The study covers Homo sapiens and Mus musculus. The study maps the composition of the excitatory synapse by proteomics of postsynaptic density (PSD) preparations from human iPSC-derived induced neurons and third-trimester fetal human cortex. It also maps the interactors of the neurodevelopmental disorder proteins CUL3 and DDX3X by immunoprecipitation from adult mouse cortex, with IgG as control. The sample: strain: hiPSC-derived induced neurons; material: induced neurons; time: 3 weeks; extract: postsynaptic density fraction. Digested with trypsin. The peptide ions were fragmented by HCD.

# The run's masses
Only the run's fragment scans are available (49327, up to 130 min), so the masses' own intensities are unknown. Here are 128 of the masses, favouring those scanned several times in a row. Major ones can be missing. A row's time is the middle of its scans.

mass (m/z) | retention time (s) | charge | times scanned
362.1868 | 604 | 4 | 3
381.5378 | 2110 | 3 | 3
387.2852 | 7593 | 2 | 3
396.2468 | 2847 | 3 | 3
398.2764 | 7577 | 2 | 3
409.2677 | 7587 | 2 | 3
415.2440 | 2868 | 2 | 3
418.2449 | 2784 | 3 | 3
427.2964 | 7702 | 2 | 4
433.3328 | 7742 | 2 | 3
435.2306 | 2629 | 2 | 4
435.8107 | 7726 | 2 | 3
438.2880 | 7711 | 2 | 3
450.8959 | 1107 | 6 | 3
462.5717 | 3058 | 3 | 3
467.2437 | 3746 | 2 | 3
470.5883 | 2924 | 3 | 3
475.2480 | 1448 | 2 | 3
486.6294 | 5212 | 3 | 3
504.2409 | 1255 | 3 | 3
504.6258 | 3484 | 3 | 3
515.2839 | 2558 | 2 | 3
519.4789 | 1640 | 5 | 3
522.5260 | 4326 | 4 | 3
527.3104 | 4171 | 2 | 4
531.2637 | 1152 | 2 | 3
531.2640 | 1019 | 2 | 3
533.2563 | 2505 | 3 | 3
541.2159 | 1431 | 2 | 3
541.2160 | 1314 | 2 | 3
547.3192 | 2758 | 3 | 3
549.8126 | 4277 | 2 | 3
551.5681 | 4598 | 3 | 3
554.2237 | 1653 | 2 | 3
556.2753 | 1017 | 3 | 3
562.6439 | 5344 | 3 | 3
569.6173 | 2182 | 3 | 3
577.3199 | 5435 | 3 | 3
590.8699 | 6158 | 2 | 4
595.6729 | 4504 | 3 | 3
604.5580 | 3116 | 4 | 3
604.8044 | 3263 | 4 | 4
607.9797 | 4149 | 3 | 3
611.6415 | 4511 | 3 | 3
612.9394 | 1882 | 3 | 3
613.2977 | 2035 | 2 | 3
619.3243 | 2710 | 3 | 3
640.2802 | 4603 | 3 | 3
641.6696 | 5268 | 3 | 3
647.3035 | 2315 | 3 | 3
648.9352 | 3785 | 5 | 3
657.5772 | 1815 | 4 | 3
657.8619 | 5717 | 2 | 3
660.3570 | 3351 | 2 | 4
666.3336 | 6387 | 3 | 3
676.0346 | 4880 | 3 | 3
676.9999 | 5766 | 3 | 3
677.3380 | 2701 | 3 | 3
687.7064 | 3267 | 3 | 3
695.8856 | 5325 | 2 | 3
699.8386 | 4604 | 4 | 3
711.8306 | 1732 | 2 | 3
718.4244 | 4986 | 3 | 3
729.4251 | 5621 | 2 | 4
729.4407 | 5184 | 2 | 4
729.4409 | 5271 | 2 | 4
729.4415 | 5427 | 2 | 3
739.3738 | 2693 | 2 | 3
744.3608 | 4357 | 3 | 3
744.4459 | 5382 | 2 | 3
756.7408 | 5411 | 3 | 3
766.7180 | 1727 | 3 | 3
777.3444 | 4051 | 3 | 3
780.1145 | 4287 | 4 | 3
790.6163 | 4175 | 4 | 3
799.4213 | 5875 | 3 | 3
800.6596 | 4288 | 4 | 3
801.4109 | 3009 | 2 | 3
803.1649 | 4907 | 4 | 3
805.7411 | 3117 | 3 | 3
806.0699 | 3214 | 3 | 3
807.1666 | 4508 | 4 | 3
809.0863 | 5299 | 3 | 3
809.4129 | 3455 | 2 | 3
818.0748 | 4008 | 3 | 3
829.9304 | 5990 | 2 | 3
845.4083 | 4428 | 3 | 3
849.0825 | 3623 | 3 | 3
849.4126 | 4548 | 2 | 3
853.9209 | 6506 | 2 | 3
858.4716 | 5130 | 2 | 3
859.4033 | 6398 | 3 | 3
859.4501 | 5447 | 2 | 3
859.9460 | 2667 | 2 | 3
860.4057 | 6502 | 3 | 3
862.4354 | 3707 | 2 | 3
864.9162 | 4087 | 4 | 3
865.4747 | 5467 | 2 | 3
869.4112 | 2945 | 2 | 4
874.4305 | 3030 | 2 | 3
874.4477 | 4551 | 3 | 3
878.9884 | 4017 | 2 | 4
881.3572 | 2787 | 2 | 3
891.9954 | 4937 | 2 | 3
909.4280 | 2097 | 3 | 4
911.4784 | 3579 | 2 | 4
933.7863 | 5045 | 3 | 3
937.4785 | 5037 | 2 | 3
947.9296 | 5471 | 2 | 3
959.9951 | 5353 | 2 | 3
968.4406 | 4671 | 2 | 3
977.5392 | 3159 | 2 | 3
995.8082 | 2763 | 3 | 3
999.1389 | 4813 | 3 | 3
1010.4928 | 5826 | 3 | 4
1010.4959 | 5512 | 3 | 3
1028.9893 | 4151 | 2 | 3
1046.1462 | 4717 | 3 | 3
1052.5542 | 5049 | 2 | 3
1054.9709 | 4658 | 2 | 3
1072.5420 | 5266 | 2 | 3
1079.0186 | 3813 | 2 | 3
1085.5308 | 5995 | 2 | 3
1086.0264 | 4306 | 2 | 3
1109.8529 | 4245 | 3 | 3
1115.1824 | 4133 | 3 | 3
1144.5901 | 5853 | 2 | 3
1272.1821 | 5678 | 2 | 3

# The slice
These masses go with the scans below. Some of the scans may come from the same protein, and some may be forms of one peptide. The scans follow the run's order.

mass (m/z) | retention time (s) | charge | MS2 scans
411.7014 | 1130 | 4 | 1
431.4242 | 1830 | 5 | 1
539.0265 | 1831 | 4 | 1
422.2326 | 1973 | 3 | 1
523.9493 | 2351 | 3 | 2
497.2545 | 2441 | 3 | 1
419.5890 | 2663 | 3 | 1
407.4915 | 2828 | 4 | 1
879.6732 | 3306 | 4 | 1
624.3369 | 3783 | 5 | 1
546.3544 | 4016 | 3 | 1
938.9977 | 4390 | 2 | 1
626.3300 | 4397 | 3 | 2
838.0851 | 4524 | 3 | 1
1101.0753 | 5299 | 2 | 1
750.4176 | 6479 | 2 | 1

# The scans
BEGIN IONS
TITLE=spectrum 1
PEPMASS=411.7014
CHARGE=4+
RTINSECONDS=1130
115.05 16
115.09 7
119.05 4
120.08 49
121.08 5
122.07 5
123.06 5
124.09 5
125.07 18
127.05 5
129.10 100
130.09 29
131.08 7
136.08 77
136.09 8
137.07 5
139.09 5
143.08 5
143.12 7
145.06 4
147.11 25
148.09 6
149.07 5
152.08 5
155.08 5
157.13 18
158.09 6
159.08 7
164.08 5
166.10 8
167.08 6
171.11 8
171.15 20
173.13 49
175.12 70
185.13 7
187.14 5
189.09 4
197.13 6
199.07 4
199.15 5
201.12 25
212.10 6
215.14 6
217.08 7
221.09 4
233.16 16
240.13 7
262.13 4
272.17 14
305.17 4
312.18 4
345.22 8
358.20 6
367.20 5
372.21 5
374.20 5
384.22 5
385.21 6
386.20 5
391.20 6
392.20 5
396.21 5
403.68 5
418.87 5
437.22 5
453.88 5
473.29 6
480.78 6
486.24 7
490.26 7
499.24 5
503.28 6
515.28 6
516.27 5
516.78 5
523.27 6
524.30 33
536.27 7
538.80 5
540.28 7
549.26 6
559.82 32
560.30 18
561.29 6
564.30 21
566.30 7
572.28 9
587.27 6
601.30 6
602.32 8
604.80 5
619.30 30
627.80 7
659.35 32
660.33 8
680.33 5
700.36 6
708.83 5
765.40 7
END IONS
ID: LGGGSEDAKEIM(+15.99)QHR (highly likely, 90%)
Peak assignments: {"a2+": 143.12, "y1-NH3+": 158.09, "b2+": 171.11, "y1+": 175.12, "y2+": 312.18, "y11+++": 453.88, "y4-CH4SO+": 523.27, "y9-CH4SO++": 540.28, "y9++": 572.28, "y4+": 587.27, "y10-H2O++": 627.80, "y11++": 680.33, "y5+": 700.36, "y12++": 708.83, "y6-CH4SO+": 765.40}

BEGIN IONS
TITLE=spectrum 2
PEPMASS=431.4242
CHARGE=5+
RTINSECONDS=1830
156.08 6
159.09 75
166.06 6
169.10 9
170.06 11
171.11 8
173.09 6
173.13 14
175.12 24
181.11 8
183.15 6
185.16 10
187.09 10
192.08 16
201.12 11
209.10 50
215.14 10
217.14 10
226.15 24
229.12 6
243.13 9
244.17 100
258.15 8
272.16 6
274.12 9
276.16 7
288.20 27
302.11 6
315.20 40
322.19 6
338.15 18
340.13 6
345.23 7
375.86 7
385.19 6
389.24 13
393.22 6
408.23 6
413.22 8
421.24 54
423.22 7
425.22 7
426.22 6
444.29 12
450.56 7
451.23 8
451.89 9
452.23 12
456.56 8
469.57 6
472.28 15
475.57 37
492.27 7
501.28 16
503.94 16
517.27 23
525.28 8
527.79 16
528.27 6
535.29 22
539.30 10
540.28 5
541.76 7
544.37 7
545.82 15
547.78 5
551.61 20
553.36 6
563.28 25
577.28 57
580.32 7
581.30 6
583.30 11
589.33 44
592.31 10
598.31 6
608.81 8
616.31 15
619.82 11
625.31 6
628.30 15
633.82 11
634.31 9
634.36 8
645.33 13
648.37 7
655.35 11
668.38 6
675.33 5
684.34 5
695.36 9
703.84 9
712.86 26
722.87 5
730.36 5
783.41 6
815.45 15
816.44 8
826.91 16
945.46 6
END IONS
ID: AHELKEHNGHITGIDWAPK (almost certain, 99%)
Peak assignments: {"imm W": 159.09, "a2+": 181.11, "b2+": 209.10, "y2-H2O+": 226.15, "y2+": 244.17, "internal-ITG": 272.16, "y3+": 315.20, "b3+": 338.15, "b10+++": 385.19, "b7++": 423.22, "b4+": 451.23, "b12+++": 456.56, "b13+++": 475.57, "y9-NH3++": 492.27, "y4+": 501.28, "b15+++": 551.61, "b10++": 577.28, "y5+": 616.31, "b11-NH3++": 625.31, "b11++": 633.82, "b12++": 684.34, "b13-H2O++": 703.84, "b13++": 712.86, "b15++": 826.91}

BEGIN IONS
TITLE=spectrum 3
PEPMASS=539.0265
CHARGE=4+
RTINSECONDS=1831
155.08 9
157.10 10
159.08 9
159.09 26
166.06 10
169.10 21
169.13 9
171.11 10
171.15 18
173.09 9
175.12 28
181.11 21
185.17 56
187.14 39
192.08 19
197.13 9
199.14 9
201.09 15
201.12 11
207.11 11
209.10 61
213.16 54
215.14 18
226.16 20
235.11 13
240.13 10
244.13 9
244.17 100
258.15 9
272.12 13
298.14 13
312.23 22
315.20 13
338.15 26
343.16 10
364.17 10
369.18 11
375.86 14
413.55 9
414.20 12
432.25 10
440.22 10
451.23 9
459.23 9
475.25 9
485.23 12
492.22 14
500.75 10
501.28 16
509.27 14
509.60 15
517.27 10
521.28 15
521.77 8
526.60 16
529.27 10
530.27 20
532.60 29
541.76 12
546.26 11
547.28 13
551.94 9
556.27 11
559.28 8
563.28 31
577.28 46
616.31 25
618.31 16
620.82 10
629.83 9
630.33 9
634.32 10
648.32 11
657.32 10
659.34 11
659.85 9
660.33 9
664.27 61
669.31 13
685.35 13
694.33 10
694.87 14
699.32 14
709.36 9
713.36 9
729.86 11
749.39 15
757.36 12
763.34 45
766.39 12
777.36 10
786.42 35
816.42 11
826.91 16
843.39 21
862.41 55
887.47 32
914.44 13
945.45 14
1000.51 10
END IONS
The same neutral mass as scan 2, in a different charge state and at about the same time. Shared peaks include that scan's b3+, b4+, b10++, b15++, y2+, y3+, y4+ and y5+.
ID: AHELKEHNGHITGIDWAPK (almost certain, 99%)
Peak assignments: {"imm W": 159.09, "a2+": 181.11, "b2+": 209.10, "y2-H2O+": 226.16, "y2+": 244.17, "y3+": 315.20, "b3+": 338.15, "b4+": 451.23, "y4+": 501.28, "b10++": 577.28, "y5+": 616.31, "y7+": 786.42, "b15++": 826.91, "y8+": 887.47}

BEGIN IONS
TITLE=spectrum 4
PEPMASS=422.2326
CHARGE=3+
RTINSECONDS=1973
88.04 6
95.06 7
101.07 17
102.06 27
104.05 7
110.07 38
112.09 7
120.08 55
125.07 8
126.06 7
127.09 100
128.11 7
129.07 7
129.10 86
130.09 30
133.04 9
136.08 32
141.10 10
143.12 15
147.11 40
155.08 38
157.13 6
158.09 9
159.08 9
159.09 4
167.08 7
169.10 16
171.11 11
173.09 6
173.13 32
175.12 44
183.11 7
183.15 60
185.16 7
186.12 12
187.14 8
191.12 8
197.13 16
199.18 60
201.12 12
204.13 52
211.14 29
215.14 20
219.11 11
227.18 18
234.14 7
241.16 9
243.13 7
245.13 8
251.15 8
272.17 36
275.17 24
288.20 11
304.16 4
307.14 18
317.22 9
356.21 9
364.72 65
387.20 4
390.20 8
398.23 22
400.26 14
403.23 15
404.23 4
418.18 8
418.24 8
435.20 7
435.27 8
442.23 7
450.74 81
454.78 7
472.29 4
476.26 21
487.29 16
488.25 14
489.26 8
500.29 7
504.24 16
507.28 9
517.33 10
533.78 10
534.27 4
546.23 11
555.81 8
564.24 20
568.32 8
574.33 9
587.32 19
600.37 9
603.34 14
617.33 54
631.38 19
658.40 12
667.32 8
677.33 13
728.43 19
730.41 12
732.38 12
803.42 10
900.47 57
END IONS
ID: GPPLPAENKWR (almost certain, 99%)
Peak assignments: {"imm E": 102.06, "imm R-NH3": 112.09, "a2+": 127.09, "b2+": 155.08, "y1-NH3+": 158.09, "imm W": 159.09, "y1+": 175.12, "y10+++": 403.23, "y7-NH3++": 442.23, "y7++": 450.74, "y8++": 507.28, "y9++": 555.81, "y4+": 603.34, "y5+": 732.38, "y6+": 803.42, "y7+": 900.47}

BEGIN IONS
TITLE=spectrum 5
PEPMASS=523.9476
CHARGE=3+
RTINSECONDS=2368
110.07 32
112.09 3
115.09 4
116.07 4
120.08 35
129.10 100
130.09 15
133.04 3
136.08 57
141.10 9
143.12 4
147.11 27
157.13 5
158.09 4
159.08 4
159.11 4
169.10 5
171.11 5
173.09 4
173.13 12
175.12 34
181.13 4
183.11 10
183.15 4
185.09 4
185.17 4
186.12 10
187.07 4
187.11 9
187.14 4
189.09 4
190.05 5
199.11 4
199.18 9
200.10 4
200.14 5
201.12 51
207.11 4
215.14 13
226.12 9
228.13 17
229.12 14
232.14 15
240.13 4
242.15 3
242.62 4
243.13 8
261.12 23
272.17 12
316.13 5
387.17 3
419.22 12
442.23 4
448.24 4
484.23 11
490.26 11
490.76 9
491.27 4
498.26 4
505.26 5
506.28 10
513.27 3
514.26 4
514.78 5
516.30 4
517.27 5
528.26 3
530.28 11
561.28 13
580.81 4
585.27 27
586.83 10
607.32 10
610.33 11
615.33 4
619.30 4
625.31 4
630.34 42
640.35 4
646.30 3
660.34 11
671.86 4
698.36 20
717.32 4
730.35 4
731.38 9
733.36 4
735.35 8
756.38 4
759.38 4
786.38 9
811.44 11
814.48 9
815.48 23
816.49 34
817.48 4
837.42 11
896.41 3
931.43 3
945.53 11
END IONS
ID: DIKSDSILLTHDGR (almost certain, 99%)
Peak assignments: {"imm H": 110.07, "imm R-NH3": 112.09, "y1-NH3+": 158.09, "y1+": 175.12, "a2+": 201.12, "b2+": 229.12, "y2+": 232.14, "y4++": 242.62, "y4+": 484.23, "y9++": 506.28, "y5+": 585.27, "b6+": 646.30, "y6+": 698.36, "y7+": 811.44}

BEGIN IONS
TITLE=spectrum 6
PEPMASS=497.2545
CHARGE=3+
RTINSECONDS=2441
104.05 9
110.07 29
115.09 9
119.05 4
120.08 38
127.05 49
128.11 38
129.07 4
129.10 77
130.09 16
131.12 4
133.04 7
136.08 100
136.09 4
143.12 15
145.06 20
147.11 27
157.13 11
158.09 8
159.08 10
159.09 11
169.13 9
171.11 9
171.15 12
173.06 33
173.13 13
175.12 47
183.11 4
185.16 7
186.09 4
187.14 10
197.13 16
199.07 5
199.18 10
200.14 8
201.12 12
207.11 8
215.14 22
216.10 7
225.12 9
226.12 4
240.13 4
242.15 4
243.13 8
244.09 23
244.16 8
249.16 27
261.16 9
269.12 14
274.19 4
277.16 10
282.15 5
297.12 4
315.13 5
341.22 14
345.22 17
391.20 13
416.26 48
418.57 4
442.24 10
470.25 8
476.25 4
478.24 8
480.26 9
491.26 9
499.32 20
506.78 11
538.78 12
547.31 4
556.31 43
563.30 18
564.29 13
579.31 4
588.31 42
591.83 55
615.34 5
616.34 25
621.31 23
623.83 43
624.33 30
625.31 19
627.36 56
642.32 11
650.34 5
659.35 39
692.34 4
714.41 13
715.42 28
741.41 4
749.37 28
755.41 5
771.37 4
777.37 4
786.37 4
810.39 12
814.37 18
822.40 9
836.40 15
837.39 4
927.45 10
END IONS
ID: GDAAVRDELM(+15.99)AAVR (almost certain, 99%)
Peak assignments: {"imm M": 104.05, "a2+": 145.06, "y1-NH3+": 158.09, "b2+": 173.06, "y1+": 175.12, "a3+": 216.10, "internal-AAV": 242.15, "b3+": 244.09, "y2+": 274.19, "y5++": 282.15, "b4-H2O+": 297.12, "b4+": 315.13, "y3+": 345.22, "y4+": 416.26, "internal-AVRD": 442.24, "prec-H2O+++": 491.26, "y9-CH4SO++": 506.78, "y9++": 538.78, "y10-CH4SO++": 556.31, "y5+": 563.30, "y10-H2O++": 579.31, "y10++": 588.31, "y11-CH4SO++": 591.83, "y11++": 623.83, "y12-CH4SO++": 627.36, "y12-H2O++": 650.34, "y12++": 659.35, "a8+": 786.37, "b8+": 814.37, "b9+": 927.45}

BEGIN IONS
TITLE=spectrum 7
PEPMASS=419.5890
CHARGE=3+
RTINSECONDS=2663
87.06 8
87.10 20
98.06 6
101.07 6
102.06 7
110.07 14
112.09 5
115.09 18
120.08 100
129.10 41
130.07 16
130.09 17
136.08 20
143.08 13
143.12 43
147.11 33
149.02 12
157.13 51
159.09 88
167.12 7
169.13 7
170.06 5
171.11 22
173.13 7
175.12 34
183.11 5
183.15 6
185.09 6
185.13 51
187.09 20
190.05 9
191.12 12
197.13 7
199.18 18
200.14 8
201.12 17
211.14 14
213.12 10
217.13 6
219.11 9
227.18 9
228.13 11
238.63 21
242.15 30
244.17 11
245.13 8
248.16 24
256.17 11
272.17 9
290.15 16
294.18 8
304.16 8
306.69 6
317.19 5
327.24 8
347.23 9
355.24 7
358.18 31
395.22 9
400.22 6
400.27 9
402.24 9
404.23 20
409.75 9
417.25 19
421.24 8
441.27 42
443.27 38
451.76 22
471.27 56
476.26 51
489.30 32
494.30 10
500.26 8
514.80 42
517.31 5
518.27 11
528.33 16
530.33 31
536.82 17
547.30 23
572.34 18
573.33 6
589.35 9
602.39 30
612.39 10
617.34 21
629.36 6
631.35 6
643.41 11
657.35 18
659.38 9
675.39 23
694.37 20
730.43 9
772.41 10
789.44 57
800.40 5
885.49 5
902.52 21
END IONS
ID: LAGIINFQRPK (almost certain, 99%)
Peak assignments: {"imm N": 87.06, "imm Q": 101.07, "imm R-NH3": 112.09, "imm F": 120.08, "y1-H2O+": 129.10, "y1-NH3+": 130.09, "y1+": 147.11, "a2+": 157.13, "b2-H2O+": 167.12, "b2+": 185.13, "b3+": 242.15, "y2+": 244.17, "a4+": 327.24, "b4+": 355.24, "y6++": 395.22, "y3+": 400.27, "y7++": 451.76, "y4+": 528.33, "y9++": 536.82, "y10++": 572.34, "y5+": 675.39, "y6-NH3+": 772.41, "y6+": 789.44, "y7-NH3+": 885.49, "y7+": 902.52}

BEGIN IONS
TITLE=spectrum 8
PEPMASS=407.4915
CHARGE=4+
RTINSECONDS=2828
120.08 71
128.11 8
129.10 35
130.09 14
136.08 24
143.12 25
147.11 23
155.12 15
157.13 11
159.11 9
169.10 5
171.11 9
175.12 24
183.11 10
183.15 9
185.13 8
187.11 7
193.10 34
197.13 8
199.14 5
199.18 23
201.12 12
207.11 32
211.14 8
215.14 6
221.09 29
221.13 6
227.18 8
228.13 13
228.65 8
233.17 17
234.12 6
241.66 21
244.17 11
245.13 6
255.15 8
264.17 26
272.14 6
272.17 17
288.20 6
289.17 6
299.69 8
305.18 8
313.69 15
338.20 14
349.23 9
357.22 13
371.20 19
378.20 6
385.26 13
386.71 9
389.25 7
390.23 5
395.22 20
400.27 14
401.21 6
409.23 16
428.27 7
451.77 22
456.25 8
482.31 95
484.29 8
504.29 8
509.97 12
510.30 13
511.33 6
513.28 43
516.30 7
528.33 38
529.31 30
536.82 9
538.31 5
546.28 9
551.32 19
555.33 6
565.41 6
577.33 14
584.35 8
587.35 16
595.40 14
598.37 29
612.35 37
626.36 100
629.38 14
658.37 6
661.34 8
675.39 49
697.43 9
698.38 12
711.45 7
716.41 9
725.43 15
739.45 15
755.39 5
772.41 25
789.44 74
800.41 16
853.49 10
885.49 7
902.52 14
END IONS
Relative to scan 7, the neutral mass is about 370.19 Da heavier. Recurring here: that scan's y3+, y4+, y5+, y6+, y6++, y7+, y7++ and y9++. Moved by the same mass: that scan's b2+ to 555.33 (b5+ here), b3+ to 612.35 (b6+ here), b4+ to 725.43 (b7+ here).
ID: VDRLAGIINFQRPK (almost certain, 99%)
Peak assignments: {"imm F": 120.08, "y1-H2O+": 129.10, "y1-NH3+": 130.09, "y1+": 147.11, "a2+": 187.11, "y2+": 244.17, "y5++": 338.20, "b3+": 371.20, "y6-NH3++": 386.71, "y6++": 395.22, "y3+": 400.27, "y7++": 451.77, "b4+": 484.29, "y13+++": 509.97, "y13+++ isotope": 510.30, "y4+": 528.33, "y9++": 536.82, "internal-NFQR": 546.28, "b5+": 555.33, "a6+": 584.35, "b6+": 612.35, "y5-NH3+": 658.37, "y5+": 675.39, "b7+": 725.43, "y6-NH3+": 772.41, "y6+": 789.44, "y7-NH3+": 885.49, "y7+": 902.52}

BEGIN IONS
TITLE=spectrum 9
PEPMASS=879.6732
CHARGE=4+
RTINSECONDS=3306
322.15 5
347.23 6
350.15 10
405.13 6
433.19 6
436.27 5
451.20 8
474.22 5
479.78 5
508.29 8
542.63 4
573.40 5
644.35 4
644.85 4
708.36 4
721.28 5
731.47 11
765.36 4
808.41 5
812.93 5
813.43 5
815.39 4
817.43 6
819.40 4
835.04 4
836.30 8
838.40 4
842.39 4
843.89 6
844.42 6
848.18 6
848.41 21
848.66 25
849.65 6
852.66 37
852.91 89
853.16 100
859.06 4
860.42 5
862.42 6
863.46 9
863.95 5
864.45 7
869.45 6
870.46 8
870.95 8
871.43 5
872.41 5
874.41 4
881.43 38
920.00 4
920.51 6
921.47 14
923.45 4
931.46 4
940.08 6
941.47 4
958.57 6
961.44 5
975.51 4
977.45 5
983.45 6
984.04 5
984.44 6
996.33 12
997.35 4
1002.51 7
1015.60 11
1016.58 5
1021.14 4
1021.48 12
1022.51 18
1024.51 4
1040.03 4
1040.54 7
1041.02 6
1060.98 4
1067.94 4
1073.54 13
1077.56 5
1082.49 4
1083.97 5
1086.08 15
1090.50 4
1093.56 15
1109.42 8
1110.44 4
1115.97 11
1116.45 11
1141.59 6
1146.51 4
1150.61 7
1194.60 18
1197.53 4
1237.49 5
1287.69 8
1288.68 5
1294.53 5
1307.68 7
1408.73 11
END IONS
ID: not identified

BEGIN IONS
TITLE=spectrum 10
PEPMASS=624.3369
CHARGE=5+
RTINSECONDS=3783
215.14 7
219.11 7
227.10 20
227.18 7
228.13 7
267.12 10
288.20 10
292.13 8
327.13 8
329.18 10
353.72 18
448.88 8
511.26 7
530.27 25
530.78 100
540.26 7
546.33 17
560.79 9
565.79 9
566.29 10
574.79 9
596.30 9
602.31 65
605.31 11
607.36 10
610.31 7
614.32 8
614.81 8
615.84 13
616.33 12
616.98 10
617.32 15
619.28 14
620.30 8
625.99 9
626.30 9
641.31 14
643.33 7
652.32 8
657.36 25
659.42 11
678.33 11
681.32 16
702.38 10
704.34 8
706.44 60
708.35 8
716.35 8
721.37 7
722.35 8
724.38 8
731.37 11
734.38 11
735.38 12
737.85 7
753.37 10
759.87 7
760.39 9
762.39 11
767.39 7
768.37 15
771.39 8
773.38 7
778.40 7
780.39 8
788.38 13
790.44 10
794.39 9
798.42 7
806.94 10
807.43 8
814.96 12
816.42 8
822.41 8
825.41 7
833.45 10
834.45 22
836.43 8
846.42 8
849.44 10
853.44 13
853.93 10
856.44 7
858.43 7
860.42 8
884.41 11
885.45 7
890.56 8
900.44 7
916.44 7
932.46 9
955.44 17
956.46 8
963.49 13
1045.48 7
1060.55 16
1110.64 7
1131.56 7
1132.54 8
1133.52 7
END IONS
ID: no confident match

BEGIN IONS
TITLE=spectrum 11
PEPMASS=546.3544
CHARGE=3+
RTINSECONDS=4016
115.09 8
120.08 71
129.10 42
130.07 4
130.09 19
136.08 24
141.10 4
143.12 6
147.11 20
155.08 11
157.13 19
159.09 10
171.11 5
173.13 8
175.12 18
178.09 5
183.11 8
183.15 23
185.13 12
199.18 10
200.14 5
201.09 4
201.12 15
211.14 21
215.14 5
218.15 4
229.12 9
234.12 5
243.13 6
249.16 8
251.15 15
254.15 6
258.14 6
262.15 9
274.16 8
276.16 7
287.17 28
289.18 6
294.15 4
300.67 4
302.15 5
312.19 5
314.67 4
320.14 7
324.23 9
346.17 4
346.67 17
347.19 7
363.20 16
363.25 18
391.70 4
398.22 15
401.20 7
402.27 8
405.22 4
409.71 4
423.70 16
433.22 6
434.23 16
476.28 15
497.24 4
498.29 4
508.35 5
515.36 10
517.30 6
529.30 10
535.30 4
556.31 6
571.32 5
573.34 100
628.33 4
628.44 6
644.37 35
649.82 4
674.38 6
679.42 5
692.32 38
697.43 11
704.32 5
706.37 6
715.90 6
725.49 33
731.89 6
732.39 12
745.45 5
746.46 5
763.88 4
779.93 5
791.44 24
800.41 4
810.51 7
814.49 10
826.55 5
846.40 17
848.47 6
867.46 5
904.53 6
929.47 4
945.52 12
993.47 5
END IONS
ID: no peptide assigned

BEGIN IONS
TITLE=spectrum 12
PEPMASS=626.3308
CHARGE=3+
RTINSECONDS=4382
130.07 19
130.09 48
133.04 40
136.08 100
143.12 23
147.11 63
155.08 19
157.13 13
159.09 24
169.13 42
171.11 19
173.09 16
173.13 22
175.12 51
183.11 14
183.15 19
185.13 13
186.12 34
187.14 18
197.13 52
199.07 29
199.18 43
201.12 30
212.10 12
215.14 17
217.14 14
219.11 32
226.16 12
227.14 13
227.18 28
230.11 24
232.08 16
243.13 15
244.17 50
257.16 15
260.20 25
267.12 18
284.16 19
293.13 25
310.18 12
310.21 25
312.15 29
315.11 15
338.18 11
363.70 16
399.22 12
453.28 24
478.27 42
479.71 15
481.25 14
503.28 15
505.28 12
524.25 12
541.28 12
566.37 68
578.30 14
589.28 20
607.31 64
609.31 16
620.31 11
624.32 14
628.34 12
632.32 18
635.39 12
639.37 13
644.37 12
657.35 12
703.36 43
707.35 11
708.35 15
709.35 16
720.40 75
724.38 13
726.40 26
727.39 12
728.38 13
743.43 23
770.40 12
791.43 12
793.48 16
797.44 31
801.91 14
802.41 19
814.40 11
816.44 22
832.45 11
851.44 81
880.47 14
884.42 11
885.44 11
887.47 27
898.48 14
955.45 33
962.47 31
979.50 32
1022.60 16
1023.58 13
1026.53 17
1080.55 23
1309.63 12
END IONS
ID: AGKPVIC(+57.02)ATQMLESMIK (almost certain, 99%)
Peak assignments: {"y1-NH3+": 130.09, "imm C(cam)": 133.04, "y1+": 147.11, "b3+": 257.16, "y2+": 260.20, "internal-PVI": 310.21, "b7++": 363.70, "b8++": 399.22, "b5+": 453.28, "y4+": 478.27, "y8-H2O++": 481.25, "internal-PVIC(+57.02)A": 541.28, "b6+": 566.37, "y5+": 607.31, "prec-H2O+++": 620.31, "y6+": 720.40, "b7+": 726.40, "b8+": 797.44, "y14-H2O++": 801.91, "y14-NH3++": 802.41, "y7+": 851.44, "b9-H2O+": 880.47, "b9+": 898.48, "y8-NH3+": 962.47, "y8+": 979.50, "b10+": 1026.53, "y9+": 1080.55}

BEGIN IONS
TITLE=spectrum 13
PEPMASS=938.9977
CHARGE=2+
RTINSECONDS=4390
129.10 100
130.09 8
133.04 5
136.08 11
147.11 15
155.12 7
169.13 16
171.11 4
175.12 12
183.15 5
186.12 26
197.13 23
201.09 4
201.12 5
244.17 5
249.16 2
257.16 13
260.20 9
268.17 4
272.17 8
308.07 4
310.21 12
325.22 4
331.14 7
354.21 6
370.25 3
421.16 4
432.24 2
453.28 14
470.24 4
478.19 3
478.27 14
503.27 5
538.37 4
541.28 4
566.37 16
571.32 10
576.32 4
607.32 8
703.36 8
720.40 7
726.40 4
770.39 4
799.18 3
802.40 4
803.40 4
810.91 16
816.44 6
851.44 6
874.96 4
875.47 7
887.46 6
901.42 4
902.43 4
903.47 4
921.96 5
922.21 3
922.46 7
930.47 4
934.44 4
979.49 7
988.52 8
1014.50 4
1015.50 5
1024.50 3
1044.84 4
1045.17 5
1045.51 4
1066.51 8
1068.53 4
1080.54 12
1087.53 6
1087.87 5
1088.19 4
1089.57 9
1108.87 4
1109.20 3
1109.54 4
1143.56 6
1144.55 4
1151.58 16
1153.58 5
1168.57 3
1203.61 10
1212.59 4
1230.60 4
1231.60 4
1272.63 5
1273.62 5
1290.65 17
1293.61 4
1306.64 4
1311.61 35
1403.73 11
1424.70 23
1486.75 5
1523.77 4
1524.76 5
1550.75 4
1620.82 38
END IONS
The same neutral mass as scan 12, at another charge and at about the same time. Recurring here: that scan's y1+, y2+, y4+, y5+, y6+, y7+, y8+ and y9+.
ID: AGKPVIC(+57.02)ATQMLESMIK (highly likely, 90%)
Peak assignments: {"y1-H2O+": 129.10, "y1-NH3+": 130.09, "imm C(cam)": 133.04, "y1+": 147.11, "b3+": 257.16, "y2+": 260.20, "internal-PVI": 310.21, "internal-KPV": 325.22, "b4+": 354.21, "b5+": 453.28, "internal-PVIC(+57.02)": 470.24, "y4+": 478.27, "a6+": 538.37, "internal-PVIC(+57.02)A": 541.28, "b6+": 566.37, "y5+": 607.32, "y6+": 720.40, "b7+": 726.40, "y14-NH3++": 802.40, "y14++": 810.91, "y7+": 851.44, "y15++": 874.96, "y16++": 903.47, "prec-NH3++": 930.47, "y8+": 979.49, "y9+": 1080.54, "y10+": 1151.58, "y11-H2O+": 1293.61, "y11+": 1311.61, "y12+": 1424.70, "b14+": 1486.75, "y13+": 1523.77, "y13+ isotope": 1524.76, "y14+": 1620.82}

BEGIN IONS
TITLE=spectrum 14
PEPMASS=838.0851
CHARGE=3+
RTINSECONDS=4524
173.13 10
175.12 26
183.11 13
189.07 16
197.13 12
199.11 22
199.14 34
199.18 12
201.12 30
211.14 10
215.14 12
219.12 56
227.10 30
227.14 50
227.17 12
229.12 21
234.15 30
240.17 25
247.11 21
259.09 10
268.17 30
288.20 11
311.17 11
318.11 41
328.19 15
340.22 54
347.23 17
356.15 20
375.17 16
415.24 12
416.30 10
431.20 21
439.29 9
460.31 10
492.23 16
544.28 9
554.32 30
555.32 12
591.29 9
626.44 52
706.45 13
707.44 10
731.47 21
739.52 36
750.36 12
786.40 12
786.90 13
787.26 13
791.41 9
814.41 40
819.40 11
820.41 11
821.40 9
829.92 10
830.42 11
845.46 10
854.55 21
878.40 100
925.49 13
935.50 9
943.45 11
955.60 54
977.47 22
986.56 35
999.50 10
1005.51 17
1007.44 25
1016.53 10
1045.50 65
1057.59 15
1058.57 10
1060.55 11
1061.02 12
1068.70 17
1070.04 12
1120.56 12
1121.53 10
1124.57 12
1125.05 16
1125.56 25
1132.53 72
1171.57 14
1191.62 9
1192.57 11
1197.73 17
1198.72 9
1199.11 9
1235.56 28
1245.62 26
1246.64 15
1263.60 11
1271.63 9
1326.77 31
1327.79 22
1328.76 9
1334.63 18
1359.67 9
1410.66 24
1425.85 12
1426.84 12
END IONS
ID: M(+15.99)VQQC(+57.02)C(+57.02)TYVEEITDLPIKLR (almost certain, 99%)
Peak assignments: {"y1+": 175.12, "b2-CH4SO+": 183.11, "a2+": 219.12, "b2+": 247.11, "y2+": 288.20, "b3-CH4SO+": 311.17, "b3+": 375.17, "y3+": 416.30, "y5+": 626.44, "y6+": 739.52, "y14++": 845.46, "y7+": 854.55, "y15++": 925.49, "y8+": 955.60, "y16++": 1005.51, "y17-NH3++": 1061.02, "y9+": 1068.70, "y18-H2O++": 1124.57, "y18-NH3++": 1125.05, "y18-NH3++ isotope": 1125.56, "y10+": 1197.73, "y11+": 1326.77, "y12+": 1425.85}

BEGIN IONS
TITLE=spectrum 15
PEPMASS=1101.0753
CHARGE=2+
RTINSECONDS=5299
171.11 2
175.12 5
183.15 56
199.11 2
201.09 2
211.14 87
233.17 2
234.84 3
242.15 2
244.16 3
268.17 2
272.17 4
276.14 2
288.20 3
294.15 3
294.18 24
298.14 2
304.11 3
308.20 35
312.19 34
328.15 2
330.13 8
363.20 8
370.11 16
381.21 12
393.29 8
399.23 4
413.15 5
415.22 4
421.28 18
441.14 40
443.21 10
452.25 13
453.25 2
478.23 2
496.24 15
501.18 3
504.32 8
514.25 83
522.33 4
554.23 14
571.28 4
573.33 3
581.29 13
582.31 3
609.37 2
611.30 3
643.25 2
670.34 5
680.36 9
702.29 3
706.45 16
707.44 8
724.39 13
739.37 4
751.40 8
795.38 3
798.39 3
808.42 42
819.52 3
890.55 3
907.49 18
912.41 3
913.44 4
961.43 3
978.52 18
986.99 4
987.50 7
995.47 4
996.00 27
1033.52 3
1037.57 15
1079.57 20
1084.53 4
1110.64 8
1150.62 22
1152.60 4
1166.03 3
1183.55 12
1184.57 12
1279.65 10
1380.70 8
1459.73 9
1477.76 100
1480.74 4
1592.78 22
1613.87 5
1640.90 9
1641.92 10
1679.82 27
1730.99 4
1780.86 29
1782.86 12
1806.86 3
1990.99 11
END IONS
ID: (+26.02)-LAPITSDPTEATAVGAVEASFK (highly likely, 90%)
Peak assignments: {"internal-AV": 171.11, "a2+": 183.15, "internal-PT": 199.11, "internal-EA": 201.09, "b2+": 211.14, "y2+": 294.18, "internal-TSD": 304.11, "b3+": 308.20, "internal-PIT": 312.19, "internal-PTE": 328.15, "y3-H2O+": 363.20, "y3+": 381.21, "a4+": 393.29, "b4+": 421.28, "y4+": 452.25, "b5-H2O+": 504.32, "internal-PITSD": 514.25, "b5+": 522.33, "y5+": 581.29, "internal-PITSDP": 611.30, "y6+": 680.36, "b7+": 724.39, "y15++": 739.37, "y7+": 751.40, "y8+": 808.42, "y9+": 907.49, "y10+": 978.52, "y20-H2O++": 986.99, "y20-H2O++ isotope": 987.50, "y20++": 996.00, "b10-H2O+": 1033.52, "y11+": 1079.57, "y12+": 1150.62, "y13+": 1279.65, "y14+": 1380.70, "y15-H2O+": 1459.73, "y15+": 1477.76, "y16+": 1592.78, "y17+": 1679.82, "y18+": 1780.86, "y20+": 1990.99}

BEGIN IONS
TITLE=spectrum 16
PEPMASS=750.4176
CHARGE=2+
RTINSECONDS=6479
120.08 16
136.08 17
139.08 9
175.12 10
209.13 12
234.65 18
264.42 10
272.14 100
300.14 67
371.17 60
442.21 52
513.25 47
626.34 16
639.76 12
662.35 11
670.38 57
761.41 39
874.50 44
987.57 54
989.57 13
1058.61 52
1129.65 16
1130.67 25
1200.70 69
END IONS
ID: (+26.02)-C(+57.02)LAAALIVLTESGR (highly likely, 85%)
Peak assignments: {"y1+": 175.12, "a2+": 272.14, "b2+": 300.14, "b3+": 371.17, "b4+": 442.21, "b5+": 513.25, "b6+": 626.34, "y6+": 662.35, "y7+": 761.41, "y8+": 874.50, "y9+": 987.57, "y10+": 1058.61, "y11+": 1129.65, "y12+": 1200.70}

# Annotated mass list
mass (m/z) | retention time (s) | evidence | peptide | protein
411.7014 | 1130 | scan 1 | LGGGSEDAKEIM(+15.99)QHR | AKT1
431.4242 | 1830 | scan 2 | AHELKEHNGHITGIDWAPK | ARPC1A
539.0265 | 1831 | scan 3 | AHELKEHNGHITGIDWAPK | ARPC1A
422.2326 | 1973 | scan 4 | GPPLPAENKWR | CEP41
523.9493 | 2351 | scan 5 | DIKSDSILLTHDGR | PAK4
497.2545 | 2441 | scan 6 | GDAAVRDELM(+15.99)AAVR | PSMD6
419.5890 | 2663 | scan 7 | LAGIINFQRPK | PSMD12
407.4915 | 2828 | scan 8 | VDRLAGIINFQRPK | PSMD12
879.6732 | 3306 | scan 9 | not assigned | -
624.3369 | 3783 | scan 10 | not assigned | -
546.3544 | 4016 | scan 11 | not assigned | -
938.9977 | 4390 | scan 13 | AGKPVIC(+57.02)ATQMLESMIK | PKM
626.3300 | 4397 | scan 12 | AGKPVIC(+57.02)ATQMLESMIK | PKM
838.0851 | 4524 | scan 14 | M(+15.99)VQQC(+57.02)C(+57.02)TYVEEITDLPIKLR | PSMD12
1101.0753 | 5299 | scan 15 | (+26.02)-LAPITSDPTEATAVGAVEASFK | PKM
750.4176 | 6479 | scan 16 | (+26.02)-C(+57.02)LAAALIVLTESGR | a variant or close relative of PKM

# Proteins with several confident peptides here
- Scans 7, 8 and 14: 3 peptides of 26S proteasome non-ATPase regulatory subunit 12 (PSMD12, O00232). These scans cover residues 104-123 and 406-419 of its 456 residues.
- Scans 12, 13, 15 and 16: 3 peptides of Pyruvate kinase PKM (PKM, P14618) or of its close relatives.